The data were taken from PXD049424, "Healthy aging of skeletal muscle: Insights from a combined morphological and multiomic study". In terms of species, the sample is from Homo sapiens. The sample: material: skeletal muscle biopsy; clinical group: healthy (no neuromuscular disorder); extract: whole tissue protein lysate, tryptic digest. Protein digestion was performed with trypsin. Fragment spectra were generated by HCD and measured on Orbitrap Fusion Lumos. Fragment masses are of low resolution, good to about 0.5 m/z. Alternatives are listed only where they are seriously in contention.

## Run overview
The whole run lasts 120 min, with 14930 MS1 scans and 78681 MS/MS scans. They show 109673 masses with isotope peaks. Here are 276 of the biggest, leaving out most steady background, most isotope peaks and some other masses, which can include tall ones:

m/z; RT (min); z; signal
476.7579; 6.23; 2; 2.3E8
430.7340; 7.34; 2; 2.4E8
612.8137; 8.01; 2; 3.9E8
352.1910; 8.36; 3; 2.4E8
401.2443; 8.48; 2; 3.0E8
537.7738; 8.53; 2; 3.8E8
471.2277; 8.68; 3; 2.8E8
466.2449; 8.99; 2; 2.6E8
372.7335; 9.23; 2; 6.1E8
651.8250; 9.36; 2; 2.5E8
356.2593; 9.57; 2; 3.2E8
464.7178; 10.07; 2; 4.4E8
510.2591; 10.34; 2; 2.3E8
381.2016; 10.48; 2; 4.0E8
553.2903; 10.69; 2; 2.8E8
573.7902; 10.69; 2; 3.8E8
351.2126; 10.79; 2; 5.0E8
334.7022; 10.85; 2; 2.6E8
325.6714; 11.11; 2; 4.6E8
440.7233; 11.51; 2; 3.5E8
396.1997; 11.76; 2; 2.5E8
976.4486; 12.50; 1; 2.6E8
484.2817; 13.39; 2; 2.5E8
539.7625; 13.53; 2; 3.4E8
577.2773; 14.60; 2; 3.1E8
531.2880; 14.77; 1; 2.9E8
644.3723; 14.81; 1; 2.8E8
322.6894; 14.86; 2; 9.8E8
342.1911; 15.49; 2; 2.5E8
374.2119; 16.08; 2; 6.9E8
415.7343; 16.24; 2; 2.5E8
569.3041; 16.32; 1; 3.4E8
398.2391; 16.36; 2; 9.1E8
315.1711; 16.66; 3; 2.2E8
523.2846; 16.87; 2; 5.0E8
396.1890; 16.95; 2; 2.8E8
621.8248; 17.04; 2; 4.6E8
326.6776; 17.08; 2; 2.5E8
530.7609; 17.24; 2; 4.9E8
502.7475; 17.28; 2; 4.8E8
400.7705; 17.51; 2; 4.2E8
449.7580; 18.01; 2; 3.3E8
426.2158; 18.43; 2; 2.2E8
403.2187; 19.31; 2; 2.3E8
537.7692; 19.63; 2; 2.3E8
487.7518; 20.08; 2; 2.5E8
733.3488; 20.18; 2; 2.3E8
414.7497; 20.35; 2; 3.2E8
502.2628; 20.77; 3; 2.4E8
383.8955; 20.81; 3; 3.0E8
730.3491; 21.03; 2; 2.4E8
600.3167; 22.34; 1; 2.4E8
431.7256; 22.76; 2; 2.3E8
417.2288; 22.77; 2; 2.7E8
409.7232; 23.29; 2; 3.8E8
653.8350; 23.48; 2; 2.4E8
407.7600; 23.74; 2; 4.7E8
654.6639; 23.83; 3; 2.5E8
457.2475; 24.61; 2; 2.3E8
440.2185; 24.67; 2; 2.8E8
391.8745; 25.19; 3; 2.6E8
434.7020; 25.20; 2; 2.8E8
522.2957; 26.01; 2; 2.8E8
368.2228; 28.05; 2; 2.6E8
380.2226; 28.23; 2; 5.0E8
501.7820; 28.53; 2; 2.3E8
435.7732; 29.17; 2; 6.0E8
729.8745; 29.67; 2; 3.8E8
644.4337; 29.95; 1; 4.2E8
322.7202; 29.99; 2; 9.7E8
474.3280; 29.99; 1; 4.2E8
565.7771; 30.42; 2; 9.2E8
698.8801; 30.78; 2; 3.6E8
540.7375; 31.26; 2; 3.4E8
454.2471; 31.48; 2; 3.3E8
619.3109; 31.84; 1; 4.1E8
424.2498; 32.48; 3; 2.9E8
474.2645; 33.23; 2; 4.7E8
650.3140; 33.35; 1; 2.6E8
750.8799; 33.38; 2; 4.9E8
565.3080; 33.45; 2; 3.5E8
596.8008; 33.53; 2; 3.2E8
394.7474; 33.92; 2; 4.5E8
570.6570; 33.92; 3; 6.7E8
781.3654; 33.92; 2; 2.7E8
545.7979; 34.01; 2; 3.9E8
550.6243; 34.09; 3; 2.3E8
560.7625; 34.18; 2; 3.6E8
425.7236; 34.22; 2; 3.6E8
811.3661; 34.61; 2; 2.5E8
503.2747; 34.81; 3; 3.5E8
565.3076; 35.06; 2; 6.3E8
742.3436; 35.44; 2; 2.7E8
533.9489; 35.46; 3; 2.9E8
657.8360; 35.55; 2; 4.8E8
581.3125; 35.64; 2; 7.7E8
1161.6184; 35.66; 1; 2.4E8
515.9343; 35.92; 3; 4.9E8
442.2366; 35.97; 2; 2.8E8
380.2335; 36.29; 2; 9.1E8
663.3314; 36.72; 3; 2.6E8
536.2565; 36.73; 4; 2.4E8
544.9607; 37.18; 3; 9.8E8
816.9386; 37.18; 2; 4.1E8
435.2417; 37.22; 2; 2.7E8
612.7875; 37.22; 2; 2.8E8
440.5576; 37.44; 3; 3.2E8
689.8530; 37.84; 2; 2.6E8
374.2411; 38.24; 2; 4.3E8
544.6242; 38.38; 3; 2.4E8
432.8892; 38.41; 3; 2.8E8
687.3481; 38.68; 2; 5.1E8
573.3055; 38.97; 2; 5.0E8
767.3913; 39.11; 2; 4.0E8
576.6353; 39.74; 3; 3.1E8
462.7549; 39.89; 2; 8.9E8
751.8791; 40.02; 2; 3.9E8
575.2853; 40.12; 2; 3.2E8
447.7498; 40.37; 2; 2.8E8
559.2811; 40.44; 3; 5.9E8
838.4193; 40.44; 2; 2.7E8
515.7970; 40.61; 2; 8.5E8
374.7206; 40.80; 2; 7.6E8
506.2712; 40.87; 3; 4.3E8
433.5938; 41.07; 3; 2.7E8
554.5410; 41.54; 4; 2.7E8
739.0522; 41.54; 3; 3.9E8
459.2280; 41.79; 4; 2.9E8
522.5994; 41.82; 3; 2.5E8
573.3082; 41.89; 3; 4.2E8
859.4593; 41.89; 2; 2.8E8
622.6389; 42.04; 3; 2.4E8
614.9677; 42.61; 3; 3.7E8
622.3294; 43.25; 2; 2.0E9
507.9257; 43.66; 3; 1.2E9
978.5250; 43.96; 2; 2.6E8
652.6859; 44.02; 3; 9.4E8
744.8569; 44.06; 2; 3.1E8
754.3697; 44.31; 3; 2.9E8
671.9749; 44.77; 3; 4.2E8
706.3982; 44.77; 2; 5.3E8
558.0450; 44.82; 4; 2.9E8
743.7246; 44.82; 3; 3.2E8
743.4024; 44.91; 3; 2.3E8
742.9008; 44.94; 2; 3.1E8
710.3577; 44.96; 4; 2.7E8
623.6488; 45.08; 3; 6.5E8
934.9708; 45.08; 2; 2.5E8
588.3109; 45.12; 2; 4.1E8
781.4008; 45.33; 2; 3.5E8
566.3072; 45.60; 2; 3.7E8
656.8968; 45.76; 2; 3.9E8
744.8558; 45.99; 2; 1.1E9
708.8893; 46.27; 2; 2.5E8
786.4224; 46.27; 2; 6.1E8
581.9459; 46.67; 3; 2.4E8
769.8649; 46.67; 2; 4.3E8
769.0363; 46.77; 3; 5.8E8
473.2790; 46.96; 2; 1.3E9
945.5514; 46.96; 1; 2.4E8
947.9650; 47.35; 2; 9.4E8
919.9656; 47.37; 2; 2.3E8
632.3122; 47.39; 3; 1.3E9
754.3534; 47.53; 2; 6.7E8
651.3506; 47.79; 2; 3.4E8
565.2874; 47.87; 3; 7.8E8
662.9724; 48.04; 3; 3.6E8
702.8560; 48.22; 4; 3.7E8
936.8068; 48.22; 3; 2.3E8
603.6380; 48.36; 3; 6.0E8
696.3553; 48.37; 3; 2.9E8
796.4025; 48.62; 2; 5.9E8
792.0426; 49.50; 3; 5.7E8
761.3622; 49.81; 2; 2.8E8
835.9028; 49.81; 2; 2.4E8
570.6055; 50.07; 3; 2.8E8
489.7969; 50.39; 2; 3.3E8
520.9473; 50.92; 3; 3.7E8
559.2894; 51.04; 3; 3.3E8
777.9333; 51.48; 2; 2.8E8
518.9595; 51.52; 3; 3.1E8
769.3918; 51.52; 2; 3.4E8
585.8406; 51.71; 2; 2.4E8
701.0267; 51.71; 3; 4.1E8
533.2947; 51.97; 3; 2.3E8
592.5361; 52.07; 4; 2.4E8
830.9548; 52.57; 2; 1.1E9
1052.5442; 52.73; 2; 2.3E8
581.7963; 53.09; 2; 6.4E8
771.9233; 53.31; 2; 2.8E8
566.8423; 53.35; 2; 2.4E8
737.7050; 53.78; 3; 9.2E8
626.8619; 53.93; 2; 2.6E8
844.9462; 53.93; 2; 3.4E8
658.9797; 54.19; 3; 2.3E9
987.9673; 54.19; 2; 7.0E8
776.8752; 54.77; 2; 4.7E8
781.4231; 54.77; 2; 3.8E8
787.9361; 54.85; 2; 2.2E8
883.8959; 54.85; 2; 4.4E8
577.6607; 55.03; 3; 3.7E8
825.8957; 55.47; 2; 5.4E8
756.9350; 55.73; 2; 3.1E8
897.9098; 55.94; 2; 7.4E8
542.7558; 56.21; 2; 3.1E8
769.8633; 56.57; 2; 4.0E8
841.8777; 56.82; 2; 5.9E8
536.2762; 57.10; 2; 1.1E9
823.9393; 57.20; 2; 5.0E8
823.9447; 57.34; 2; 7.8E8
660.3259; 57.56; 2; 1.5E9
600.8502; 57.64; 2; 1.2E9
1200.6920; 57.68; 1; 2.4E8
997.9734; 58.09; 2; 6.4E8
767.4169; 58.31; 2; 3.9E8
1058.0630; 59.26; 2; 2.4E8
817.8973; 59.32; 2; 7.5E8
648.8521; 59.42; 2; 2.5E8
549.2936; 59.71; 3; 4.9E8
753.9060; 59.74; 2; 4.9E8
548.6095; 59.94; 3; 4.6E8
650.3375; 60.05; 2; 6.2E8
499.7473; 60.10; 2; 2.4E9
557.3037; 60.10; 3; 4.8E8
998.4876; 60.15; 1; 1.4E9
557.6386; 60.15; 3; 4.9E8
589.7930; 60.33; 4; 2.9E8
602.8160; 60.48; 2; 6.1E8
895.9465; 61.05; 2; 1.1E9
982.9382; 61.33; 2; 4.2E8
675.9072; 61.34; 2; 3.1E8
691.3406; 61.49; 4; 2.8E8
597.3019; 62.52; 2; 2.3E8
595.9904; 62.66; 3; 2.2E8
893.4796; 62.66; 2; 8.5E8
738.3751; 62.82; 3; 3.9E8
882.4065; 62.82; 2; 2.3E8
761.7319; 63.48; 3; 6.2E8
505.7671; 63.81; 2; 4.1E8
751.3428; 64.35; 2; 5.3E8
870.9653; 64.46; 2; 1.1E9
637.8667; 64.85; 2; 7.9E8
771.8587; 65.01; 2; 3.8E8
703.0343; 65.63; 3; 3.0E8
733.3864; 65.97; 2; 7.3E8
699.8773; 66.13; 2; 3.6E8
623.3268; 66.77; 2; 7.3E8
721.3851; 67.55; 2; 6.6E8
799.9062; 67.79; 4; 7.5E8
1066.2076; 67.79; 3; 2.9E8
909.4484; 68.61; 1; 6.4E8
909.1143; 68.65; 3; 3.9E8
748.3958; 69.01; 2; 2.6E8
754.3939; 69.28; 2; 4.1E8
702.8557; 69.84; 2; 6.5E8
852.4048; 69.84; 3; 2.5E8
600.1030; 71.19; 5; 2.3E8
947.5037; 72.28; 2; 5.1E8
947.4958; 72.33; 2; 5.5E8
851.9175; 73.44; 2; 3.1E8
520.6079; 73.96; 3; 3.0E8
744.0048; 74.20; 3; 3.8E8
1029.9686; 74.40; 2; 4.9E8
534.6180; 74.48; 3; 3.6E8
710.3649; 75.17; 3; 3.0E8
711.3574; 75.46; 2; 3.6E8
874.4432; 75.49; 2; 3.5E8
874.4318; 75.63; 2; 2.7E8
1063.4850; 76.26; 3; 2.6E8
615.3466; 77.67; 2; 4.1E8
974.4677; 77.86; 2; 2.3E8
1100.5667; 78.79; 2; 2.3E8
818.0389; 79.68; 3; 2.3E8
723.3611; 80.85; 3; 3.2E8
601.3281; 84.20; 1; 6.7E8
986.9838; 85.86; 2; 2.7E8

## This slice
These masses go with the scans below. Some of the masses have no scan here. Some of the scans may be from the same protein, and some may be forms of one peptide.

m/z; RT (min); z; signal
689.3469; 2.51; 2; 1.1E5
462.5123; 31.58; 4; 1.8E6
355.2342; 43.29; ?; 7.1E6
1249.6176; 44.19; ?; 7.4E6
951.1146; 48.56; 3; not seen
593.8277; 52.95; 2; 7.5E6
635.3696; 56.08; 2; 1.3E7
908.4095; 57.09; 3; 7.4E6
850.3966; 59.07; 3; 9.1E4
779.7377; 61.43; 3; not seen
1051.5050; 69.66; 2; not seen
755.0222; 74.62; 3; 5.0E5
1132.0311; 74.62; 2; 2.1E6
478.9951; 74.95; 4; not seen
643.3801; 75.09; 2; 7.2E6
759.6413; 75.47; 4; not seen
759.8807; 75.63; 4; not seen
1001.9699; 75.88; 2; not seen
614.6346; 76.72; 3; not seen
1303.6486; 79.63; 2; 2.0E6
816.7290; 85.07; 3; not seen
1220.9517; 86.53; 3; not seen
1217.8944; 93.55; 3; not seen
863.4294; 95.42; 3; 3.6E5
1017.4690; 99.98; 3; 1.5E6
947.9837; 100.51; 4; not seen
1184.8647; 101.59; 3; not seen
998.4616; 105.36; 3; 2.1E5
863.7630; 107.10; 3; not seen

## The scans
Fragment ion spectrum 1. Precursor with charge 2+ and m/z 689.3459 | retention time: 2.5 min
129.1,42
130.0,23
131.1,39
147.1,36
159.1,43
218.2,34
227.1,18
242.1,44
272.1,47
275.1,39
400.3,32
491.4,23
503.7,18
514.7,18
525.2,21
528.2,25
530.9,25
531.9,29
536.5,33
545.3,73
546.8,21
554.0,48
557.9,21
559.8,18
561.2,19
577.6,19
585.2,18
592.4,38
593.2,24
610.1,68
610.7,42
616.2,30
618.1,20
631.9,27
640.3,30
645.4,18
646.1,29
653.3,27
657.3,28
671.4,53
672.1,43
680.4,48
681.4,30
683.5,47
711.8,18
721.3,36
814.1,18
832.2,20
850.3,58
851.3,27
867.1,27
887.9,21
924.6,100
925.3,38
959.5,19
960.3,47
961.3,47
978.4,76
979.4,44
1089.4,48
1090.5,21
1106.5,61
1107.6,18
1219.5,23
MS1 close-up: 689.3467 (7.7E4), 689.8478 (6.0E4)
Proposed peptides:
- SALQQEETSEKK (0.99)
Peak identities:
mz,ion
131.1,a2
147.1,y1
159.1,b2
272.1,b3
275.1,y2
400.3,b4
491.4,y4
528.2,b5
554.0,y9(2+)
592.4,y5
610.7,y10(2+)
616.2,b11(2+)
657.3,b6
680.4,precursor-H2O(2+)
721.3,y6
850.3,y7
851.3,y7 isotope
978.4,y8
979.4,y8 isotope
1106.5,y9
1107.6,y9 isotope
1219.5,y10

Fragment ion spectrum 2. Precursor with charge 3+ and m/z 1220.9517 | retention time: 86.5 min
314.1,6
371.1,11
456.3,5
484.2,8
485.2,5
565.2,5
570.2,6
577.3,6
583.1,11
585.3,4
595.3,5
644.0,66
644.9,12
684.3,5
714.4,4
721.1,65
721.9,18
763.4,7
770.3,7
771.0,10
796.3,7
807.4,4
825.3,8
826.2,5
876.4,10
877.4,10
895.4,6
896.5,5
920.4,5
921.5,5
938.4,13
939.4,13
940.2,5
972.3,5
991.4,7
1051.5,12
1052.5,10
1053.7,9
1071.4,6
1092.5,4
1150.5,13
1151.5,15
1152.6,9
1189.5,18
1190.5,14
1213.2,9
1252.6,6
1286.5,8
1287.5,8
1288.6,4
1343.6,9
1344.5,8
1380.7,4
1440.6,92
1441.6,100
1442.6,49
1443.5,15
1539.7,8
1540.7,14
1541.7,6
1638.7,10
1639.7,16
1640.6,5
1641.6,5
Proposed peptides:
- PSAPWTGQIIVTEEEPSEGIVPGPPTDLSVTEATR (0.99)
Peak identities:
mz,ion
577.3,y5
595.3,y11(2+)
644.0,y12(2+)
721.1,y14(2+)
763.4,y7
770.3,y15(2+)
807.4,b8-H2O
825.3,b8
826.2,b8 isotope
876.4,y8
938.4,b9
991.4,y9
1051.5,b10
1052.5,b10 isotope
1092.5,y10
1150.5,b11
1189.5,y11
1190.5,y11 isotope
1286.5,y12
1287.5,y12 isotope
1343.6,y13
1344.5,y13 isotope
1380.7,b13
1440.6,y14
1539.7,y15
1638.7,b15

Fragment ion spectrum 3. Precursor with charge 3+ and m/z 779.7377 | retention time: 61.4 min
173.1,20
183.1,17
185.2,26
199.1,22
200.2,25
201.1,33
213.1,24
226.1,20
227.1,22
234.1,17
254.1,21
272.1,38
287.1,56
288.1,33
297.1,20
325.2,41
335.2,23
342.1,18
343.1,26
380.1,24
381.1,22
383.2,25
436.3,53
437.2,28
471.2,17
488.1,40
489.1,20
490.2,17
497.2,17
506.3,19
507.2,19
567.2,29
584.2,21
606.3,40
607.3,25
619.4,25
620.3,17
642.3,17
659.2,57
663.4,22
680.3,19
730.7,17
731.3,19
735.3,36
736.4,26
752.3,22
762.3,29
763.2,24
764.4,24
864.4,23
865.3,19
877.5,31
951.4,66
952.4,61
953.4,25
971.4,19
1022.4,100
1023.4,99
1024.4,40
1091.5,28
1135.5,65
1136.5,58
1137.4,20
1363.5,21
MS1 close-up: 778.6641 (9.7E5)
Proposed peptides:
- EAAAYIAQR(+0.98)NLLASEEGITTSK (0.85)
Peak identities:
mz,ion
173.1,a2
201.1,b2
234.1,y2
272.1,b3
325.2,b4-H2O
335.2,y3
343.1,b4
436.3,y4
488.1,b5-H2O or b9(2+)
506.3,b5
606.3,y6
619.4,b6
735.3,y7
864.4,y8
951.4,y9
1022.4,y10
1135.5,y11
1136.5,y11 isotope

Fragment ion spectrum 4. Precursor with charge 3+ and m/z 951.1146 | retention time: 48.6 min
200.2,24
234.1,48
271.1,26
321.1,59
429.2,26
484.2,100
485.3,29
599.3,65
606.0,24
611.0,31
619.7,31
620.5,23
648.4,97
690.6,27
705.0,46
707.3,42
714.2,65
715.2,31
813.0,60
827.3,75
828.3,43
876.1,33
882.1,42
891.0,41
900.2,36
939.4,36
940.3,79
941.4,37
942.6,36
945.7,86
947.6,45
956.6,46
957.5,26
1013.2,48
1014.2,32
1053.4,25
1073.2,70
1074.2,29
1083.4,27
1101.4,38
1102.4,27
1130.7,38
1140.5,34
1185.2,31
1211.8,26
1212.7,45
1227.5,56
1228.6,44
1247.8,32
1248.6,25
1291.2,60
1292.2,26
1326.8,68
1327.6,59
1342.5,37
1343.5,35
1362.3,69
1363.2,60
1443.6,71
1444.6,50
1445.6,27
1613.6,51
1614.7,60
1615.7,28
Proposed peptides:
- KAASAYDYGSSHGLTDSSLLLDDYSSK (0.99)
Peak identities:
mz,ion
200.2,b2
234.1,y2
271.1,b3
321.1,y3
429.2,b5
484.2,y4
485.3,y4 isotope
599.3,y5
619.7,b12(2+)
648.4,b13(2+)
705.0,b14(2+)
707.3,b7
714.2,y6
715.2,y6 isotope
813.0,b16(2+)
827.3,y7
828.3,y7 isotope
876.1,y16(2+)
900.2,b18(2+)
940.3,y8
941.4,y8 isotope
956.6,b19(2+)
1013.2,b20(2+)
1053.4,y9
1073.2,y20(2+)
1083.4,b11-H2O
1101.4,b11
1102.4,b11 isotope
1130.7,y21(2+)
1140.5,y10
1211.8,y22(2+)
1227.5,y11
1228.6,y11 isotope
1247.8,y23(2+)
1291.2,y24(2+)
1326.8,y25(2+)
1342.5,y12
1343.5,y12 isotope
1362.3,y26(2+)
1443.6,y13
1444.6,y13 isotope
1613.6,y15
1614.7,y15 isotope

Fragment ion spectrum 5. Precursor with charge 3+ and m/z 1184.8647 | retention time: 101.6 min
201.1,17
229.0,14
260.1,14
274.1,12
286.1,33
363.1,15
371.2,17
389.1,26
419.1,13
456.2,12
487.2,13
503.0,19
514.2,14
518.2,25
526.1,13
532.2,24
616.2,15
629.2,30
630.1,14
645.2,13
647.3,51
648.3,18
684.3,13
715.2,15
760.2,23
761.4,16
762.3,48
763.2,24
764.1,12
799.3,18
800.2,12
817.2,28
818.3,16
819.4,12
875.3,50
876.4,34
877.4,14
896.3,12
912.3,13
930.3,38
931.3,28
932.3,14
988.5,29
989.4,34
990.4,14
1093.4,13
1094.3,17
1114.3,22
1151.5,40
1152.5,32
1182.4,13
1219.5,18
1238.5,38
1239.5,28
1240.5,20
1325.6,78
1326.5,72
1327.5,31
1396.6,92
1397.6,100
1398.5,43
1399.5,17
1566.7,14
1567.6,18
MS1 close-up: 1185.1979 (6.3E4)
Proposed peptides:
- DLGMDDLGIYSC(+57.02)DVTDTDGIASSYLIDEEELK (0.98)
Peak identities:
mz,ion
201.1,a2
229.0,b2
260.1,y2
286.1,b3
371.2,y3-H2O
389.1,y3 or a4
514.2,b5-H2O
518.2,y4
532.2,b5
629.2,b6-H2O or y5-H2O
647.3,y5
648.3,y5 isotope
760.2,b7
762.3,y6
763.2,y6 isotope
799.3,b8-H2O
817.2,b8
818.3,b8 isotope
875.3,y7
876.4,y7 isotope
912.3,b9-H2O
930.3,b9
931.3,b9 isotope
988.5,y8
1093.4,b10
1114.3,b21(2+)
1151.5,y9
1152.5,y9 isotope
1238.5,y10
1239.5,y10 isotope
1325.6,y11
1326.5,y11 isotope
1396.6,y12
1397.6,y25(2+)
1566.7,y14

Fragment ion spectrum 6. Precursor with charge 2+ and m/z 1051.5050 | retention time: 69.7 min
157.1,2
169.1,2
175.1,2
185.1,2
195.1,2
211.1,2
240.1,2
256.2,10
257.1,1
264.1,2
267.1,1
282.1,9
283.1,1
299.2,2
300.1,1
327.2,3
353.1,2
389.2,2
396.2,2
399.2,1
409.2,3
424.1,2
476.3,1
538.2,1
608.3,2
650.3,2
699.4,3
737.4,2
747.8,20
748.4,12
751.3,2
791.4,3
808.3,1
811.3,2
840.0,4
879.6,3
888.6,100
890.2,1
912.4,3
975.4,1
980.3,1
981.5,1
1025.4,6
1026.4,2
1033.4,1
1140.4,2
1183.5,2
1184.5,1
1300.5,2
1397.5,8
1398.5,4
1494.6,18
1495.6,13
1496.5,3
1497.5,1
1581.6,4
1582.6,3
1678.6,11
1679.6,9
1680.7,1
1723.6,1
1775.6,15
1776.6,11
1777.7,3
Proposed peptides:
- AAIAPPSPPC(+57.02)DITC(+57.02)LESFR (0.99)
Peak identities:
mz,ion
256.2,b3
327.2,b4
396.2,a5
409.2,y3
538.2,y4
608.3,b7
699.4,y11(2+)
747.8,y12(2+)
791.4,y13(2+)
811.3,y6
840.0,y14(2+)
879.6,y15-H2O(2+)
888.6,y15(2+)
912.4,y7
1025.4,y8
1026.4,y8 isotope
1397.5,y11
1398.5,y11 isotope
1494.6,y12
1495.6,y12 isotope
1581.6,y13
1582.6,y13 isotope
1678.6,y14
1679.6,y14 isotope
1775.6,y15
1776.6,y15 isotope

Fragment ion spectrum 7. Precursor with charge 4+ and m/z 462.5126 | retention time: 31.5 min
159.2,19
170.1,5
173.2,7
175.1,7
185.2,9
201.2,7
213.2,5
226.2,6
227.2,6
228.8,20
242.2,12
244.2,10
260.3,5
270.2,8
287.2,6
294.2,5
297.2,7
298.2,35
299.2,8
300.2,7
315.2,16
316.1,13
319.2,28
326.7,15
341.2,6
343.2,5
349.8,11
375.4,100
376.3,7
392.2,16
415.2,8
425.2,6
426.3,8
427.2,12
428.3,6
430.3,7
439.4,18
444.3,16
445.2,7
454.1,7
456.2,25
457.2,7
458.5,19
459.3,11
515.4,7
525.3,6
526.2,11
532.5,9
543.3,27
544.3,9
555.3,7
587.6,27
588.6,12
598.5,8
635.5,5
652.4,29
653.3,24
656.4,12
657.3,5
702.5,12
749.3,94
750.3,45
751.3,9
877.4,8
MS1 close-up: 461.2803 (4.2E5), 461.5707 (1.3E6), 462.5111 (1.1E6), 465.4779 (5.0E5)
Proposed peptides:
- KDSLVLQWKPPVHSGR (0.99)
Peak identities:
mz,ion
159.2,imm W
175.1,y1
226.2,b2-H2O
227.2,b2-NH3
228.8,y4(2+)
244.2,b2
319.2,y3
326.7,y6(2+)
375.4,y7(2+)
426.3,b4-H2O
427.2,b4-NH3
439.4,y8(2+)
444.3,b4
456.2,y4
457.2,y4 isotope
525.3,b5-H2O
526.2,b5-NH3
532.5,y9(2+)
543.3,b5
544.3,b5 isotope
555.3,y5
598.5,b10(2+)
652.4,y6
656.4,b6
657.3,b6 isotope
702.5,y12(2+)
749.3,y7
750.3,y7 isotope
877.4,y8

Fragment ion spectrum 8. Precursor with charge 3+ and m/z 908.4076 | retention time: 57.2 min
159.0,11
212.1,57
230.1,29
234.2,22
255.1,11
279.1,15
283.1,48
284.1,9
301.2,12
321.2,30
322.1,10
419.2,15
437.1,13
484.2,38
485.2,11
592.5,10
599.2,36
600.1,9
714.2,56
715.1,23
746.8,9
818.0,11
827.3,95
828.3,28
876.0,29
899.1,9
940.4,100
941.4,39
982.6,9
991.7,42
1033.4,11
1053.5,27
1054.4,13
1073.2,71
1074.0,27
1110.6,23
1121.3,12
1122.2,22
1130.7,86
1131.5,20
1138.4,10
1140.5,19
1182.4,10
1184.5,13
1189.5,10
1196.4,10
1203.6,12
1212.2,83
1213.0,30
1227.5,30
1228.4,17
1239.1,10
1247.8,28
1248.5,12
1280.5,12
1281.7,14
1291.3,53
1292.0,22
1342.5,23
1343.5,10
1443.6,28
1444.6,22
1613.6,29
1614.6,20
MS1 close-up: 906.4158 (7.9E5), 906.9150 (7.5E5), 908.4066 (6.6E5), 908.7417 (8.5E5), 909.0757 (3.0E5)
Relative to scan 4, the neutral mass is about 128.12 Da lighter. The peaks in common include that scan's y13, y15, y16(2+), y20(2+), y21(2+), y22(2+), y23(2+) and y24(2+). Moved by the same mass: scan 4's b5 to 301.2 (b4 here).
Proposed peptides:
- AASAYDYGSSHGLTDSSLLLDDYSSK (0.90)
Peak identities:
mz,ion
212.1,b3-H2O
230.1,b3
234.2,y2
283.1,b4-H2O
301.2,b4
321.2,y3
484.2,y4
485.2,y4 isotope
599.2,y5
600.1,y5 isotope
714.2,y6
715.1,y6 isotope
827.3,y7
828.3,y7 isotope
876.0,y16(2+)
940.4,y8
941.4,y8 isotope
982.6,y19-H2O(2+)
991.7,y19(2+)
1053.5,y9
1054.4,y9 isotope
1073.2,y20(2+)
1130.7,y21(2+)
1140.5,y10
1212.2,y22(2+)
1227.5,y11
1228.4,y11 isotope
1247.8,y23(2+)
1280.5,b13
1291.3,y24(2+)
1342.5,y12
1343.5,y12 isotope
1443.6,y13
1444.6,y13 isotope
1613.6,y15
1614.6,y15 isotope

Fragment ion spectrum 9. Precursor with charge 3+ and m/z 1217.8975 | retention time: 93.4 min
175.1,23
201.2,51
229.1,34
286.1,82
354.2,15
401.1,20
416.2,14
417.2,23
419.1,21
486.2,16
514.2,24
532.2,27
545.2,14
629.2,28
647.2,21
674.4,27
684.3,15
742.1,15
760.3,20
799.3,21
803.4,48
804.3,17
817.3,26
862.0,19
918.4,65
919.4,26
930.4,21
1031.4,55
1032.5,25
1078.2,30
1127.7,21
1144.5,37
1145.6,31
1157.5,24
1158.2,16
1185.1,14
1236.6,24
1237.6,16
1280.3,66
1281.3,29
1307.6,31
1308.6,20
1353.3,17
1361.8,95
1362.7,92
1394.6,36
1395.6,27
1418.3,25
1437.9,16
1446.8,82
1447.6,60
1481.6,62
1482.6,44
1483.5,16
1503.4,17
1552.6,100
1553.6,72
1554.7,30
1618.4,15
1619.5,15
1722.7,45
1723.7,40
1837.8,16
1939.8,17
Compared with scan 5, this peptide measures about 99.10 Da heavier. Recurring here: that scan's b2, b3, b5, b7, b8 and b9. Shifted by that mass, divided by the ion's charge: that scan's y25(2+) to 1446.8 (y26(2+) here).
Proposed peptides:
- DLGMDDLGIYSCDVTDTDGIASSYLIDEEELKR (0.99)
Peak identities:
mz,ion
175.1,y1
201.2,a2
229.1,b2
286.1,b3
416.2,y3
417.2,b4
514.2,b5-H2O
532.2,b5
545.2,y4
629.2,b6-H2O
647.2,b6
674.4,y5
742.1,b7-H2O
760.3,b7
799.3,b8-H2O
803.4,y6
804.3,y6 isotope
817.3,b8
862.0,y15(2+)
918.4,y7
930.4,b9
1031.4,y8
1032.5,y8 isotope
1078.2,y19(2+)
1127.7,y20(2+)
1144.5,y9
1145.6,y9 isotope
1185.1,y21(2+)
1236.6,y22(2+)
1280.3,y23(2+)
1307.6,y10
1308.6,y10 isotope
1361.8,y24(2+)
1394.6,y11
1395.6,y11 isotope
1418.3,y25(2+)
1446.8,y26(2+)
1481.6,y12
1482.6,y12 isotope
1503.4,y27(2+)
1552.6,y13
1553.6,y13 isotope
1618.4,y29(2+) or b30(2+)
1722.7,y15
1723.7,y15 isotope
1837.8,y16

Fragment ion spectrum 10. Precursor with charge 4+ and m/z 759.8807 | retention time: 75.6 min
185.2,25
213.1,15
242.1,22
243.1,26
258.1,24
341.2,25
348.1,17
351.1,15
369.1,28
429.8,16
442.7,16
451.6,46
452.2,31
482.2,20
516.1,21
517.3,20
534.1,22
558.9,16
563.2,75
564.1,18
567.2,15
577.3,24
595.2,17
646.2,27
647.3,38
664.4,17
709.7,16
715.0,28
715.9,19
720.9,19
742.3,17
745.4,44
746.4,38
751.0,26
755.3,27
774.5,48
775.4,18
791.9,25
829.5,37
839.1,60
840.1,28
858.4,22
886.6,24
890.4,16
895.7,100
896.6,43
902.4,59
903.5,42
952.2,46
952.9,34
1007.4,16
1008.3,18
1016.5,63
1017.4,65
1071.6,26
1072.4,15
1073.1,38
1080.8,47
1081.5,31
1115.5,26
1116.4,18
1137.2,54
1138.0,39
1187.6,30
Proposed peptides:
- QSTSFLVLQEILESEEKGDPNKPSGFR picked at isotope +1 (0.70)
- QSTSFLVLQ(+0.98)EILESEEKGDPNKPSGFR (0.10)
A deamidated peptide is hard to tell from a heavier isotope of the unmodified one.
Peak identities under the best match:
mz,ion
534.1,b5-NH3
563.2,y5
564.1,y5 isotope
646.2,b6-H2O
664.4,b6
720.9,y19(3+)
745.4,b13(2+) or b7-H2O
755.3,precursor-H2O(4+)
774.5,y14(2+)
829.5,y22(3+)
839.1,y15(2+)
858.4,b8-H2O
886.6,b24(3+) or y16-H2O(2+)
895.7,y16(2+)
902.4,y8
903.5,y8 isotope
952.2,y17(2+)
1016.5,y18(2+)
1017.4,y9
1071.6,y19-H2O(2+)
1080.8,y19(2+)
1115.5,b10-H2O
1116.4,b10-H2O isotope
1137.2,y20(2+)

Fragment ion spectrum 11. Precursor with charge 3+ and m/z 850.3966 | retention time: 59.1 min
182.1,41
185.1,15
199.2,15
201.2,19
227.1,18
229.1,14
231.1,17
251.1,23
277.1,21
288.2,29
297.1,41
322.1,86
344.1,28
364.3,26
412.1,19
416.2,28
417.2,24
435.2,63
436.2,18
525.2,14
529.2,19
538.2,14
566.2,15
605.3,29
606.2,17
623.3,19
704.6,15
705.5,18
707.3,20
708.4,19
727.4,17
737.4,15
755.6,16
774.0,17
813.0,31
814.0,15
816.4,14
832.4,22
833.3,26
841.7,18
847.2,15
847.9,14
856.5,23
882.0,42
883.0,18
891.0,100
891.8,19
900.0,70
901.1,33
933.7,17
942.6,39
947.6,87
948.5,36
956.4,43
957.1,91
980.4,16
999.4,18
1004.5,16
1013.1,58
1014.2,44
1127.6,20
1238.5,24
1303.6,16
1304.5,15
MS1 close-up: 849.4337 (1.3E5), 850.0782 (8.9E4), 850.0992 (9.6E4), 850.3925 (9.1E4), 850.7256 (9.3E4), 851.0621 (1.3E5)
Compared with scan 4, this peptide measures about 302.15 Da lighter. Shared peaks include that scan's b7, b16(2+), b18(2+), b19(2+) and b20(2+). Shifted by that mass: scan 4's y4 to 182.1 (y1 here), y5 to 297.1 (y2 here), y6 to 412.1 (y3 here), y7 to 525.2 (y4 here).
Proposed peptides:
- KAASAYDYGSSHGLTDSSLLLDDY (0.99)
Peak identities:
mz,ion
182.1,y1
297.1,y2
412.1,y3
525.2,y4
707.3,b7
755.6,b15(2+)
813.0,b16(2+)
856.5,b17(2+)
891.0,b18-H2O(2+)
900.0,b18(2+)
947.6,b19-H2O(2+)
956.4,b19(2+)
1013.1,b20(2+)
1238.5,b12

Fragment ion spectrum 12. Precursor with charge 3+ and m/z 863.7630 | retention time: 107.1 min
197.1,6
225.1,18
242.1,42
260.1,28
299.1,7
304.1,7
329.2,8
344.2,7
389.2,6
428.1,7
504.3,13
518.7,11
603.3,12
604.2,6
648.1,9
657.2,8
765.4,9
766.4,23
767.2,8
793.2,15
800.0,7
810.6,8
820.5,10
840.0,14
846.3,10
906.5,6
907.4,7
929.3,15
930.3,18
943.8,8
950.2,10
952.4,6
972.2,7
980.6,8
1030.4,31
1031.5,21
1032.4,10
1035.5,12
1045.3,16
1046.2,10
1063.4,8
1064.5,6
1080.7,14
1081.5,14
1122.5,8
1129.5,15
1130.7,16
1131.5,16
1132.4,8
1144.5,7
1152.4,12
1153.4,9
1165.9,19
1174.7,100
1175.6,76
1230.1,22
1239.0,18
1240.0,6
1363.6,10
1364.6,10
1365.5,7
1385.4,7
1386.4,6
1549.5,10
Proposed peptides: unknown

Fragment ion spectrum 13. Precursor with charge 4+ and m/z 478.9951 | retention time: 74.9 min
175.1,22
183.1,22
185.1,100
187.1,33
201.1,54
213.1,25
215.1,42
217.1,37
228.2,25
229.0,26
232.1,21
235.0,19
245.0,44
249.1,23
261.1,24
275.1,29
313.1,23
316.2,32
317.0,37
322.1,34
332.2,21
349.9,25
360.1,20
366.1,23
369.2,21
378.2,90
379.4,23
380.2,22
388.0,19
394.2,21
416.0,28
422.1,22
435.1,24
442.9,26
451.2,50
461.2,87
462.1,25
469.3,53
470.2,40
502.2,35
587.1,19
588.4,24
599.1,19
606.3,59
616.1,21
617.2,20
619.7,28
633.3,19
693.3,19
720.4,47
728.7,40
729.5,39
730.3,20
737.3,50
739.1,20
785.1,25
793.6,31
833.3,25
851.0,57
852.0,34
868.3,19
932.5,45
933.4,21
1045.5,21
Proposed peptides:
- LVDEAFKELMMEVCKK (0.99)
Peak identities:
mz,ion
185.1,a2
213.1,b2
275.1,y2
369.2,y6(2+)
378.2,y3
379.4,y3 isotope
606.3,y5
619.7,y10(2+)
693.3,y11(2+)
728.7,y12(2+)
737.3,y6
793.6,y13(2+)
851.0,y14(2+)
868.3,y7
932.5,b8
933.4,b8 isotope
1045.5,b9

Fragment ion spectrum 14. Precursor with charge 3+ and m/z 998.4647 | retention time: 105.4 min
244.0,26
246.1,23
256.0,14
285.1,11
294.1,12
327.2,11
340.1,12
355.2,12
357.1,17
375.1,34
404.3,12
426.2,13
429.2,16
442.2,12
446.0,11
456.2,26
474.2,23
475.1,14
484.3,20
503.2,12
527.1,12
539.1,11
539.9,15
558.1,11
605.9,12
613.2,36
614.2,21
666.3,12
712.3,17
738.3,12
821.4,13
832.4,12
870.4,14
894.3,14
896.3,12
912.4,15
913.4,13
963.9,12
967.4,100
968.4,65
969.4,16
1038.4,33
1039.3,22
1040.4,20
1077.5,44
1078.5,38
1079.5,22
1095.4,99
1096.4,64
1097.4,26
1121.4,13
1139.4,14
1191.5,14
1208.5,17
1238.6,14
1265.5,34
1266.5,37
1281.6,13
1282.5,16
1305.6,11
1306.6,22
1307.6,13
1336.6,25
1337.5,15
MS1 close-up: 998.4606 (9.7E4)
Proposed peptides:
- ENMVYQFQVAAMNMAGLGAPSAVSECFK (0.99)
Peak identities:
mz,ion
244.0,b2
294.1,y2
357.1,b3-H2O
375.1,b3
474.2,b4
484.3,y9(2+)
613.2,y5
712.3,y6
870.4,y8
894.3,b7-H2O
912.4,b7
967.4,y9
968.4,y9 isotope
1038.4,y10
1039.3,y10 isotope
1077.5,y11-H2O
1078.5,y11-H2O isotope
1095.4,y11
1096.4,y11 isotope
1121.4,b9-H2O
1139.4,b9
1191.5,y12-NH3 or b23(2+)
1208.5,y12
1265.5,y13
1281.6,b11
1336.6,y14
1337.5,y14 isotope

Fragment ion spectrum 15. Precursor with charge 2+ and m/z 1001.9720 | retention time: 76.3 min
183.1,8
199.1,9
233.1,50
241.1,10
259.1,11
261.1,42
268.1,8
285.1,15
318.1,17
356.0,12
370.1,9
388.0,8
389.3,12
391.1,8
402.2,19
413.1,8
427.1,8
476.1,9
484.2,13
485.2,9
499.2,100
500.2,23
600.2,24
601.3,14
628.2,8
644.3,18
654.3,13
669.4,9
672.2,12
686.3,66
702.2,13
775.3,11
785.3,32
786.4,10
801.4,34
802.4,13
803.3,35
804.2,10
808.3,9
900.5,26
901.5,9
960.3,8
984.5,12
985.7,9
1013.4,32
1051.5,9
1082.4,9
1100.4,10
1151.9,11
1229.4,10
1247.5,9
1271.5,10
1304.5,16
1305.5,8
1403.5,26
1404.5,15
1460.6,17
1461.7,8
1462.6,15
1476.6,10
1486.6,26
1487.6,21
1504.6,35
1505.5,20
Proposed peptides:
- FHAGASTMPLSFGVTPYGY (0.99)
Peak identities:
mz,ion
285.1,b2
356.0,b3
402.2,y3
413.1,b4
484.2,b5
499.2,y4
500.2,y4 isotope
600.2,y5
644.3,a7
654.3,b7-H2O
672.2,b7
775.3,a8
785.3,b8-H2O
786.4,b8-H2O isotope
801.4,b16(2+)
803.3,b8
804.2,b8 isotope
900.5,b9
901.5,b9 isotope
1013.4,b10
1082.4,b11-H2O
1100.4,b11
1247.5,b12
1304.5,b13
1305.5,b13 isotope
1403.5,b14
1404.5,b14 isotope
1486.6,b15-H2O
1487.6,b15-H2O isotope
1504.6,b15
1505.5,b15 isotope

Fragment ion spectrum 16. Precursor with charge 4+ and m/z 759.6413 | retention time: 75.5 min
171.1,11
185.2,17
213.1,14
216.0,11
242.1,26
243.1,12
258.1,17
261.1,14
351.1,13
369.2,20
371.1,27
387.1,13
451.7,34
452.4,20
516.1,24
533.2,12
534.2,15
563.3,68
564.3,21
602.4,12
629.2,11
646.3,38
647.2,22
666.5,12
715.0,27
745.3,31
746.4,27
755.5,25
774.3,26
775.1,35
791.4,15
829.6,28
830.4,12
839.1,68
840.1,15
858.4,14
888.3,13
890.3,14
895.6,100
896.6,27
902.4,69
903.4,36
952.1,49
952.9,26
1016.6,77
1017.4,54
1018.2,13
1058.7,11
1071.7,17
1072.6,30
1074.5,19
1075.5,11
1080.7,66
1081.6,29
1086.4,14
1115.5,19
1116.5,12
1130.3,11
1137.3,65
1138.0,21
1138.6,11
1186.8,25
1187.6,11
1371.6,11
Proposed peptides:
- QSTSFLVLQEILESEEKGDPNKPSGFR (0.99)
Peak identities:
mz,ion
216.0,b2
387.1,b4-NH3
451.7,y8(2+)
533.2,b5-H2O
534.2,b5-NH3
563.3,y5
564.3,y5 isotope
646.3,b6-H2O
666.5,y12(2+)
745.3,b13(2+) or b7-H2O
774.3,y14(2+)
839.1,y15(2+)
858.4,b8-H2O
895.6,y16(2+)
902.4,y8
903.4,y8 isotope
952.1,y17(2+)
1016.6,y18(2+)
1017.4,y9
1074.5,y10
1075.5,y10 isotope
1080.7,y19(2+)
1115.5,b10-H2O
1116.5,b10-H2O isotope
1137.3,y20(2+)
1186.8,y21(2+)

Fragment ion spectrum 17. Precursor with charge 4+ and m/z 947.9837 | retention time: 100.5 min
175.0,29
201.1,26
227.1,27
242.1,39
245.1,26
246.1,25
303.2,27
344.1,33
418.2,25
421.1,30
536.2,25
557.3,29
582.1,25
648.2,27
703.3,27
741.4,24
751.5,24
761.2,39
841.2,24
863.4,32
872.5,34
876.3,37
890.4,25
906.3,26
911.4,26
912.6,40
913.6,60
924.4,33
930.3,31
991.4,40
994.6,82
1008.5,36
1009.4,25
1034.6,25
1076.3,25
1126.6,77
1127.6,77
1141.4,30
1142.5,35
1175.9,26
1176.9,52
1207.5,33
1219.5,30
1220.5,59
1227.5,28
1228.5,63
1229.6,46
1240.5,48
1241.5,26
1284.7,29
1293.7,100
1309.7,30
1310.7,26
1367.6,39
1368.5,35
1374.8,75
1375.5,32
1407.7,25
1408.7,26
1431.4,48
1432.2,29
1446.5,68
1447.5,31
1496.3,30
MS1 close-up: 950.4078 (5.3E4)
Proposed peptides:
- IQSTAEGIQLYSFVTYYVEDLKVNWSHNGSAIR (0.99)
Peak identities:
mz,ion
175.0,y1
242.1,b2
741.4,y13(2+)
751.5,y19(3+)
841.2,y8
863.4,y15(2+)
911.4,b9-NH3
994.6,y17(2+)
1076.3,y18(2+)
1126.6,y19(2+)
1141.4,y10
1175.9,y20(2+)
1240.5,y11
1241.5,y11 isotope
1374.8,y23(2+)
1431.4,y24(2+)

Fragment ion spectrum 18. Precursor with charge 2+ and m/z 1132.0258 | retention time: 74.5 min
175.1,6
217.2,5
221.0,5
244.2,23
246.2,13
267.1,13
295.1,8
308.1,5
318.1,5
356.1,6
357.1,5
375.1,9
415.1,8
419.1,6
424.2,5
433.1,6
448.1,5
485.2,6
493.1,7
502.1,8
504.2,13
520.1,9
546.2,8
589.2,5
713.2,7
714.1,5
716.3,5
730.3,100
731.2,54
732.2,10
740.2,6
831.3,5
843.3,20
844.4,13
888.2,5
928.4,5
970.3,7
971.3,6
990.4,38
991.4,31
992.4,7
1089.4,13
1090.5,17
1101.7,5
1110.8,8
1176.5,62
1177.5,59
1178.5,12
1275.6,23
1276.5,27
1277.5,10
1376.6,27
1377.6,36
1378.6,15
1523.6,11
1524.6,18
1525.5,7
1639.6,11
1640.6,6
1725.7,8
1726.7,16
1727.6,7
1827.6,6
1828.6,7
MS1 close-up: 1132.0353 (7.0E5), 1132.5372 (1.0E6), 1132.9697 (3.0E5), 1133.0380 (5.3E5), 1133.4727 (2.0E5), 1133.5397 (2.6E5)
Proposed peptides:
- YGSETSDFTVSVFIPEEEAR (0.99)
Peak identities:
mz,ion
175.1,y1
221.0,b2
246.2,y2
308.1,b3
375.1,y3
419.1,b4-H2O
504.2,y4
520.1,b5-H2O
589.2,y10(2+)
713.2,y6-NH3
730.3,y6
731.2,y6 isotope
740.2,b7
843.3,y7
844.4,y7 isotope
970.3,b9-H2O
990.4,y8
1089.4,y9
1176.5,y10
1275.6,y11
1376.6,y12
1523.6,y13
1725.7,y15

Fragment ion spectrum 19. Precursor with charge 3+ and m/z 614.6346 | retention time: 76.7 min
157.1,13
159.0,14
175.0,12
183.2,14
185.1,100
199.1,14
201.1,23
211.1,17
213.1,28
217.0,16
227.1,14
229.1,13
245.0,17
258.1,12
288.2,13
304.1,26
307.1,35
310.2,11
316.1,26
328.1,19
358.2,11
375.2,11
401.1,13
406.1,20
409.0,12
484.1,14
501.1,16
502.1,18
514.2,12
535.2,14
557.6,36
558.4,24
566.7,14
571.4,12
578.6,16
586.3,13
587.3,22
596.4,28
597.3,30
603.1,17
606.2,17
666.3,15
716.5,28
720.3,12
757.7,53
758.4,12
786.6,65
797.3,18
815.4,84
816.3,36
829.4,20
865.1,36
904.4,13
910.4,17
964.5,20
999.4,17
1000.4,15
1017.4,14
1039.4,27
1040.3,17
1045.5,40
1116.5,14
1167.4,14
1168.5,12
Relative to scan 13, the neutral mass is about 71.07 Da lighter. The peaks in common include that scan's b2 and b9. Shifted by that mass, divided by the ion's charge: that scan's y3 to 307.1 (y2 here), y5 to 535.2 (y4 here), y6 to 666.3 (y5 here), y7 to 797.3 (y6 here), y13(2+) to 757.7 (y12(2+) here).
Proposed peptides:
- LVDEAFKELMMEVC(+57.02)K (0.99)
Peak identities:
mz,ion
185.1,a2
213.1,b2
307.1,y2
310.2,b3-H2O
328.1,b3
406.1,y3
514.2,b9-H2O(2+)
535.2,y4
666.3,y5
757.7,y12(2+)
797.3,y6
815.4,y13(2+)
865.1,y14(2+)
910.4,y7
1039.4,y8
1040.3,y8 isotope
1045.5,b9
1167.4,y9
1168.5,y9 isotope

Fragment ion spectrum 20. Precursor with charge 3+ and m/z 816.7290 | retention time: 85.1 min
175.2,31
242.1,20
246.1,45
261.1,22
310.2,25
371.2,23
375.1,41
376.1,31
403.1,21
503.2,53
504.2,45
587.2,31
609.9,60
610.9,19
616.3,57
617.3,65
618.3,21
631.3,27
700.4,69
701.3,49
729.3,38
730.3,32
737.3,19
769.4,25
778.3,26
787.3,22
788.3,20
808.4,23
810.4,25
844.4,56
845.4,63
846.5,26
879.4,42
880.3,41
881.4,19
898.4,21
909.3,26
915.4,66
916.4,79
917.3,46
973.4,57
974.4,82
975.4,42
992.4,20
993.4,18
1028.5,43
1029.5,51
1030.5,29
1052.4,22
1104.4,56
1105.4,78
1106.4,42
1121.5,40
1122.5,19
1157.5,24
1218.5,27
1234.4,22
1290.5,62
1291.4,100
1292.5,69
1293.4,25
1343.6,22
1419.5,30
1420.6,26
Proposed peptides:
- KLETDISQIQGEM(+15.99)EDIVQEAR (0.90)
Peak identities:
mz,ion
175.2,y1
242.1,b2
246.1,y2
371.2,b3
375.1,y3
503.2,y4
587.2,b5
700.4,b6
769.4,b7-H2O
787.3,b7
898.4,b8-NH3
915.4,b8
973.4,b17(2+)
1028.5,b9
1104.4,y19(2+)
1218.5,y10-NH3

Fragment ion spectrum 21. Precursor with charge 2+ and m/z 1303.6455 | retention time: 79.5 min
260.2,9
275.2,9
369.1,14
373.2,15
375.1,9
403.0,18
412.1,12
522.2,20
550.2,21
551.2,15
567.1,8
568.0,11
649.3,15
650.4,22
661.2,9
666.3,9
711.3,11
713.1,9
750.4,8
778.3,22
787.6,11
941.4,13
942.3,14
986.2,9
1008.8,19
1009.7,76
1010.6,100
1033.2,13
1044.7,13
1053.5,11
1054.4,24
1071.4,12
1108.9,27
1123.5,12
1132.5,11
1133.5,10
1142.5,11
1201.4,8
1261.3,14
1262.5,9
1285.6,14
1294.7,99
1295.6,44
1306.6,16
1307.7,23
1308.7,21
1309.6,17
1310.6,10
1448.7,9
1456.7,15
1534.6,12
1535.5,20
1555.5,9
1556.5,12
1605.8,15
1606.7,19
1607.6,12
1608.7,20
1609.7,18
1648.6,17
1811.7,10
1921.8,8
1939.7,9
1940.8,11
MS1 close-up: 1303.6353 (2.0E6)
Proposed peptides:
- QGPHFVEYLSWEVTGEC(+57.02)NVLLK picked at isotope +1 (0.80)
- QGPHFVEYLSWEVTGEC(+57.02)N(+0.98)VLLK (0.10)
A deamidated peptide is hard to tell from a heavier isotope of the unmodified one.
Peak identities under the best match:
mz,ion
260.2,y2
373.2,y3
403.0,b4-NH3
550.2,b5-NH3
567.1,b5
649.3,b6-NH3
666.3,b6
778.3,b7-NH3
941.4,b8-NH3
1010.6,b17(2+)
1053.5,b9-H2O
1054.4,b9-NH3
1071.4,b9
1132.5,y10
1456.7,b12-NH3
1534.6,y13
1939.7,y16
1940.8,y16 isotope

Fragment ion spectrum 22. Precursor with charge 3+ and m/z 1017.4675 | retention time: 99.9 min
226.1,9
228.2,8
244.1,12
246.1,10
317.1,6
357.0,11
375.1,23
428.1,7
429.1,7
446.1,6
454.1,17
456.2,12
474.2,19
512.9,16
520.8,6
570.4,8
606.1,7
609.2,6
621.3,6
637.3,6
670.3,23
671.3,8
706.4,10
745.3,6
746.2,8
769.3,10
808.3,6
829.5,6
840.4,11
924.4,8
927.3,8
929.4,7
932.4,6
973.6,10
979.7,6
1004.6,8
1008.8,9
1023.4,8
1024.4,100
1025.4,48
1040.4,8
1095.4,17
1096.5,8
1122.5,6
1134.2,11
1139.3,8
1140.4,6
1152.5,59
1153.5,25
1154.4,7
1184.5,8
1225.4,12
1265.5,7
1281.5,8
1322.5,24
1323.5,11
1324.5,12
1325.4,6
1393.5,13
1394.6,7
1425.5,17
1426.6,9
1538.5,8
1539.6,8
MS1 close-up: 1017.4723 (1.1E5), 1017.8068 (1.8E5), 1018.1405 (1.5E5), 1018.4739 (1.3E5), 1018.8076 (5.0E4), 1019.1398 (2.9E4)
Compared with scan 14, this peptide measures about 57.01 Da heavier. The peaks in common include scan 14's b2, b3, b4, b9 and b11. Moved by the same mass, divided by the ion's charge: that scan's y5 to 670.3, y6 to 769.3, y8 to 927.3, y9 to 1024.4, y9(2+) to 512.9.
Proposed peptides:
- ENMVYQFQVAAMNMAGLGAPSAVSEC(+57.02)FK (0.99)
Peak identities:
mz,ion
244.1,b2
357.0,b3-H2O
375.1,b3
446.1,a4
454.1,y3
456.2,b4-H2O
474.2,b4
512.9,y9(2+)
609.2,a5
637.3,b5
670.3,y5
671.3,y5 isotope
769.3,y6
829.5,b14(2+)
840.4,y7
927.3,y8
1023.4,b8-NH3
1024.4,y9
1025.4,y9 isotope
1040.4,b8
1095.4,y10
1096.5,y10 isotope
1122.5,b9-NH3
1139.3,b9
1140.4,b9 isotope
1152.5,y11
1153.5,y11 isotope
1225.4,b24-H2O(2+)
1265.5,y12
1281.5,b11
1322.5,y13
1323.5,y13 isotope
1393.5,y14

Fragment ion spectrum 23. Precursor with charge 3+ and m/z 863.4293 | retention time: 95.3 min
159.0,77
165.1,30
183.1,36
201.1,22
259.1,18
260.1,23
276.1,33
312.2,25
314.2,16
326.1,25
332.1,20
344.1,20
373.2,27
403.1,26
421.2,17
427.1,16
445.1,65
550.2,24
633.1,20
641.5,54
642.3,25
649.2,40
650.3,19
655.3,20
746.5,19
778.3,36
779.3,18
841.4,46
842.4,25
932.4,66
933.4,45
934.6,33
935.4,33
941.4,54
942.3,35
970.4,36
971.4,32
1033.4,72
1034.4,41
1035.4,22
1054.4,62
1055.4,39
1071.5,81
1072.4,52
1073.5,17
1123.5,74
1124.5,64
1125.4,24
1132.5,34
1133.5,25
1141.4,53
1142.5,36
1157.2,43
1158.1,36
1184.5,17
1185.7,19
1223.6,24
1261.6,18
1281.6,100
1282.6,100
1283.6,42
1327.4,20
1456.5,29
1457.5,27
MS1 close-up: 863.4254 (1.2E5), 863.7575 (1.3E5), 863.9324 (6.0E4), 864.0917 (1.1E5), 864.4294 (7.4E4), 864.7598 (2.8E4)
Proposed peptides:
- (-17.03)-QGPHFVEYLSWEVTGEC(+57.02)NVLLK (0.90)
Peak identities:
mz,ion
159.0,imm W
260.1,y2
373.2,y3
403.1,b4
550.2,b5
649.2,b6
650.3,b6 isotope
655.3,b11-H2O(2+)
746.5,y6
778.3,b13(2+) or b7
932.4,y8
933.4,y8 isotope
941.4,b8
942.3,b8 isotope
970.4,y16(2+)
1033.4,y9
1034.4,y9 isotope
1054.4,b9
1055.4,b9 isotope
1123.5,b10-H2O
1124.5,b10-H2O isotope
1132.5,y10
1133.5,y10 isotope
1141.4,b10
1142.5,b10 isotope
1261.6,y11
1327.4,b11
1456.5,b12
1457.5,b12 isotope

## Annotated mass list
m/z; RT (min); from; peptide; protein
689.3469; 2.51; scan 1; SALQQEETSEKK; MYOM1
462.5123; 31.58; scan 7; KDSLVLQWKPPVHSGR; MYOM1
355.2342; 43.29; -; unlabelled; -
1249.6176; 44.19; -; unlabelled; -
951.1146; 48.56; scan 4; KAASAYDYGSSHGLTDSSLLLDDYSSK; MYOM1
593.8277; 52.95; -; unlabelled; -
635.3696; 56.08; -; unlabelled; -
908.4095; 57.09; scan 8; AASAYDYGSSHGLTDSSLLLDDYSSK; MYOM1
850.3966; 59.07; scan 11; KAASAYDYGSSHGLTDSSLLLDDY; MYOM1
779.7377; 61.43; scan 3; EAAAYIAQR(+0.98)NLLASEEGITTSK; MYOM1
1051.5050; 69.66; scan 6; AAIAPPSPPC(+57.02)DITC(+57.02)LESFR; a variant or close relative of MYOM1
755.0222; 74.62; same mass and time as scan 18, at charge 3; YGSETSDFTVSVFIPEEEAR; MYOM1
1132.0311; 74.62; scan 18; YGSETSDFTVSVFIPEEEAR; MYOM1
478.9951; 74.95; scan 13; LVDEAFKELMMEVCKK; MYOM1
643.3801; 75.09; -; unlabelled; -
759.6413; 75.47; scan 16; QSTSFLVLQEILESEEKGDPNKPSGFR; PDLIM1
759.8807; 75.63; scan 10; QSTSFLVLQEILESEEKGDPNKPSGFR picked at isotope +1 (uncertain); PDLIM1
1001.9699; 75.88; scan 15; FHAGASTMPLSFGVTPYGY; MYOM1
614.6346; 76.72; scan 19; LVDEAFKELMMEVC(+57.02)K; MYOM1
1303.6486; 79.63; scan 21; QGPHFVEYLSWEVTGEC(+57.02)NVLLK picked at isotope +1 (uncertain); MYOM1
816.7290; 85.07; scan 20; KLETDISQIQGEM(+15.99)EDIVQEAR; -
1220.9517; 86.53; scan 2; PSAPWTGQIIVTEEEPSEGIVPGPPTDLSVTEATR; MYOM1
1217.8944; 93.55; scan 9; DLGMDDLGIYSCDVTDTDGIASSYLIDEEELKR; MYOM1
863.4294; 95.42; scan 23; (-17.03)-QGPHFVEYLSWEVTGEC(+57.02)NVLLK; MYOM1
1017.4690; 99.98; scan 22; ENMVYQFQVAAMNMAGLGAPSAVSEC(+57.02)FK; MYOM1
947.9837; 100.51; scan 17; IQSTAEGIQLYSFVTYYVEDLKVNWSHNGSAIR; MYOM1
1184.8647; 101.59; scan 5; DLGMDDLGIYSC(+57.02)DVTDTDGIASSYLIDEEELK; MYOM1
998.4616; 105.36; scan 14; ENMVYQFQVAAMNMAGLGAPSAVSECFK; MYOM1
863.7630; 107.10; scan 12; unlabelled; -

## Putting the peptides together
- Scans 1, 2, 3, 4, 5, 6, 7, 8, 9, 11, 13, 14, 15, 17, 18, 19, 21, 22 and 23: 17 peptides of Myomesin-1 (MYOM1, P52179) or of its close relatives.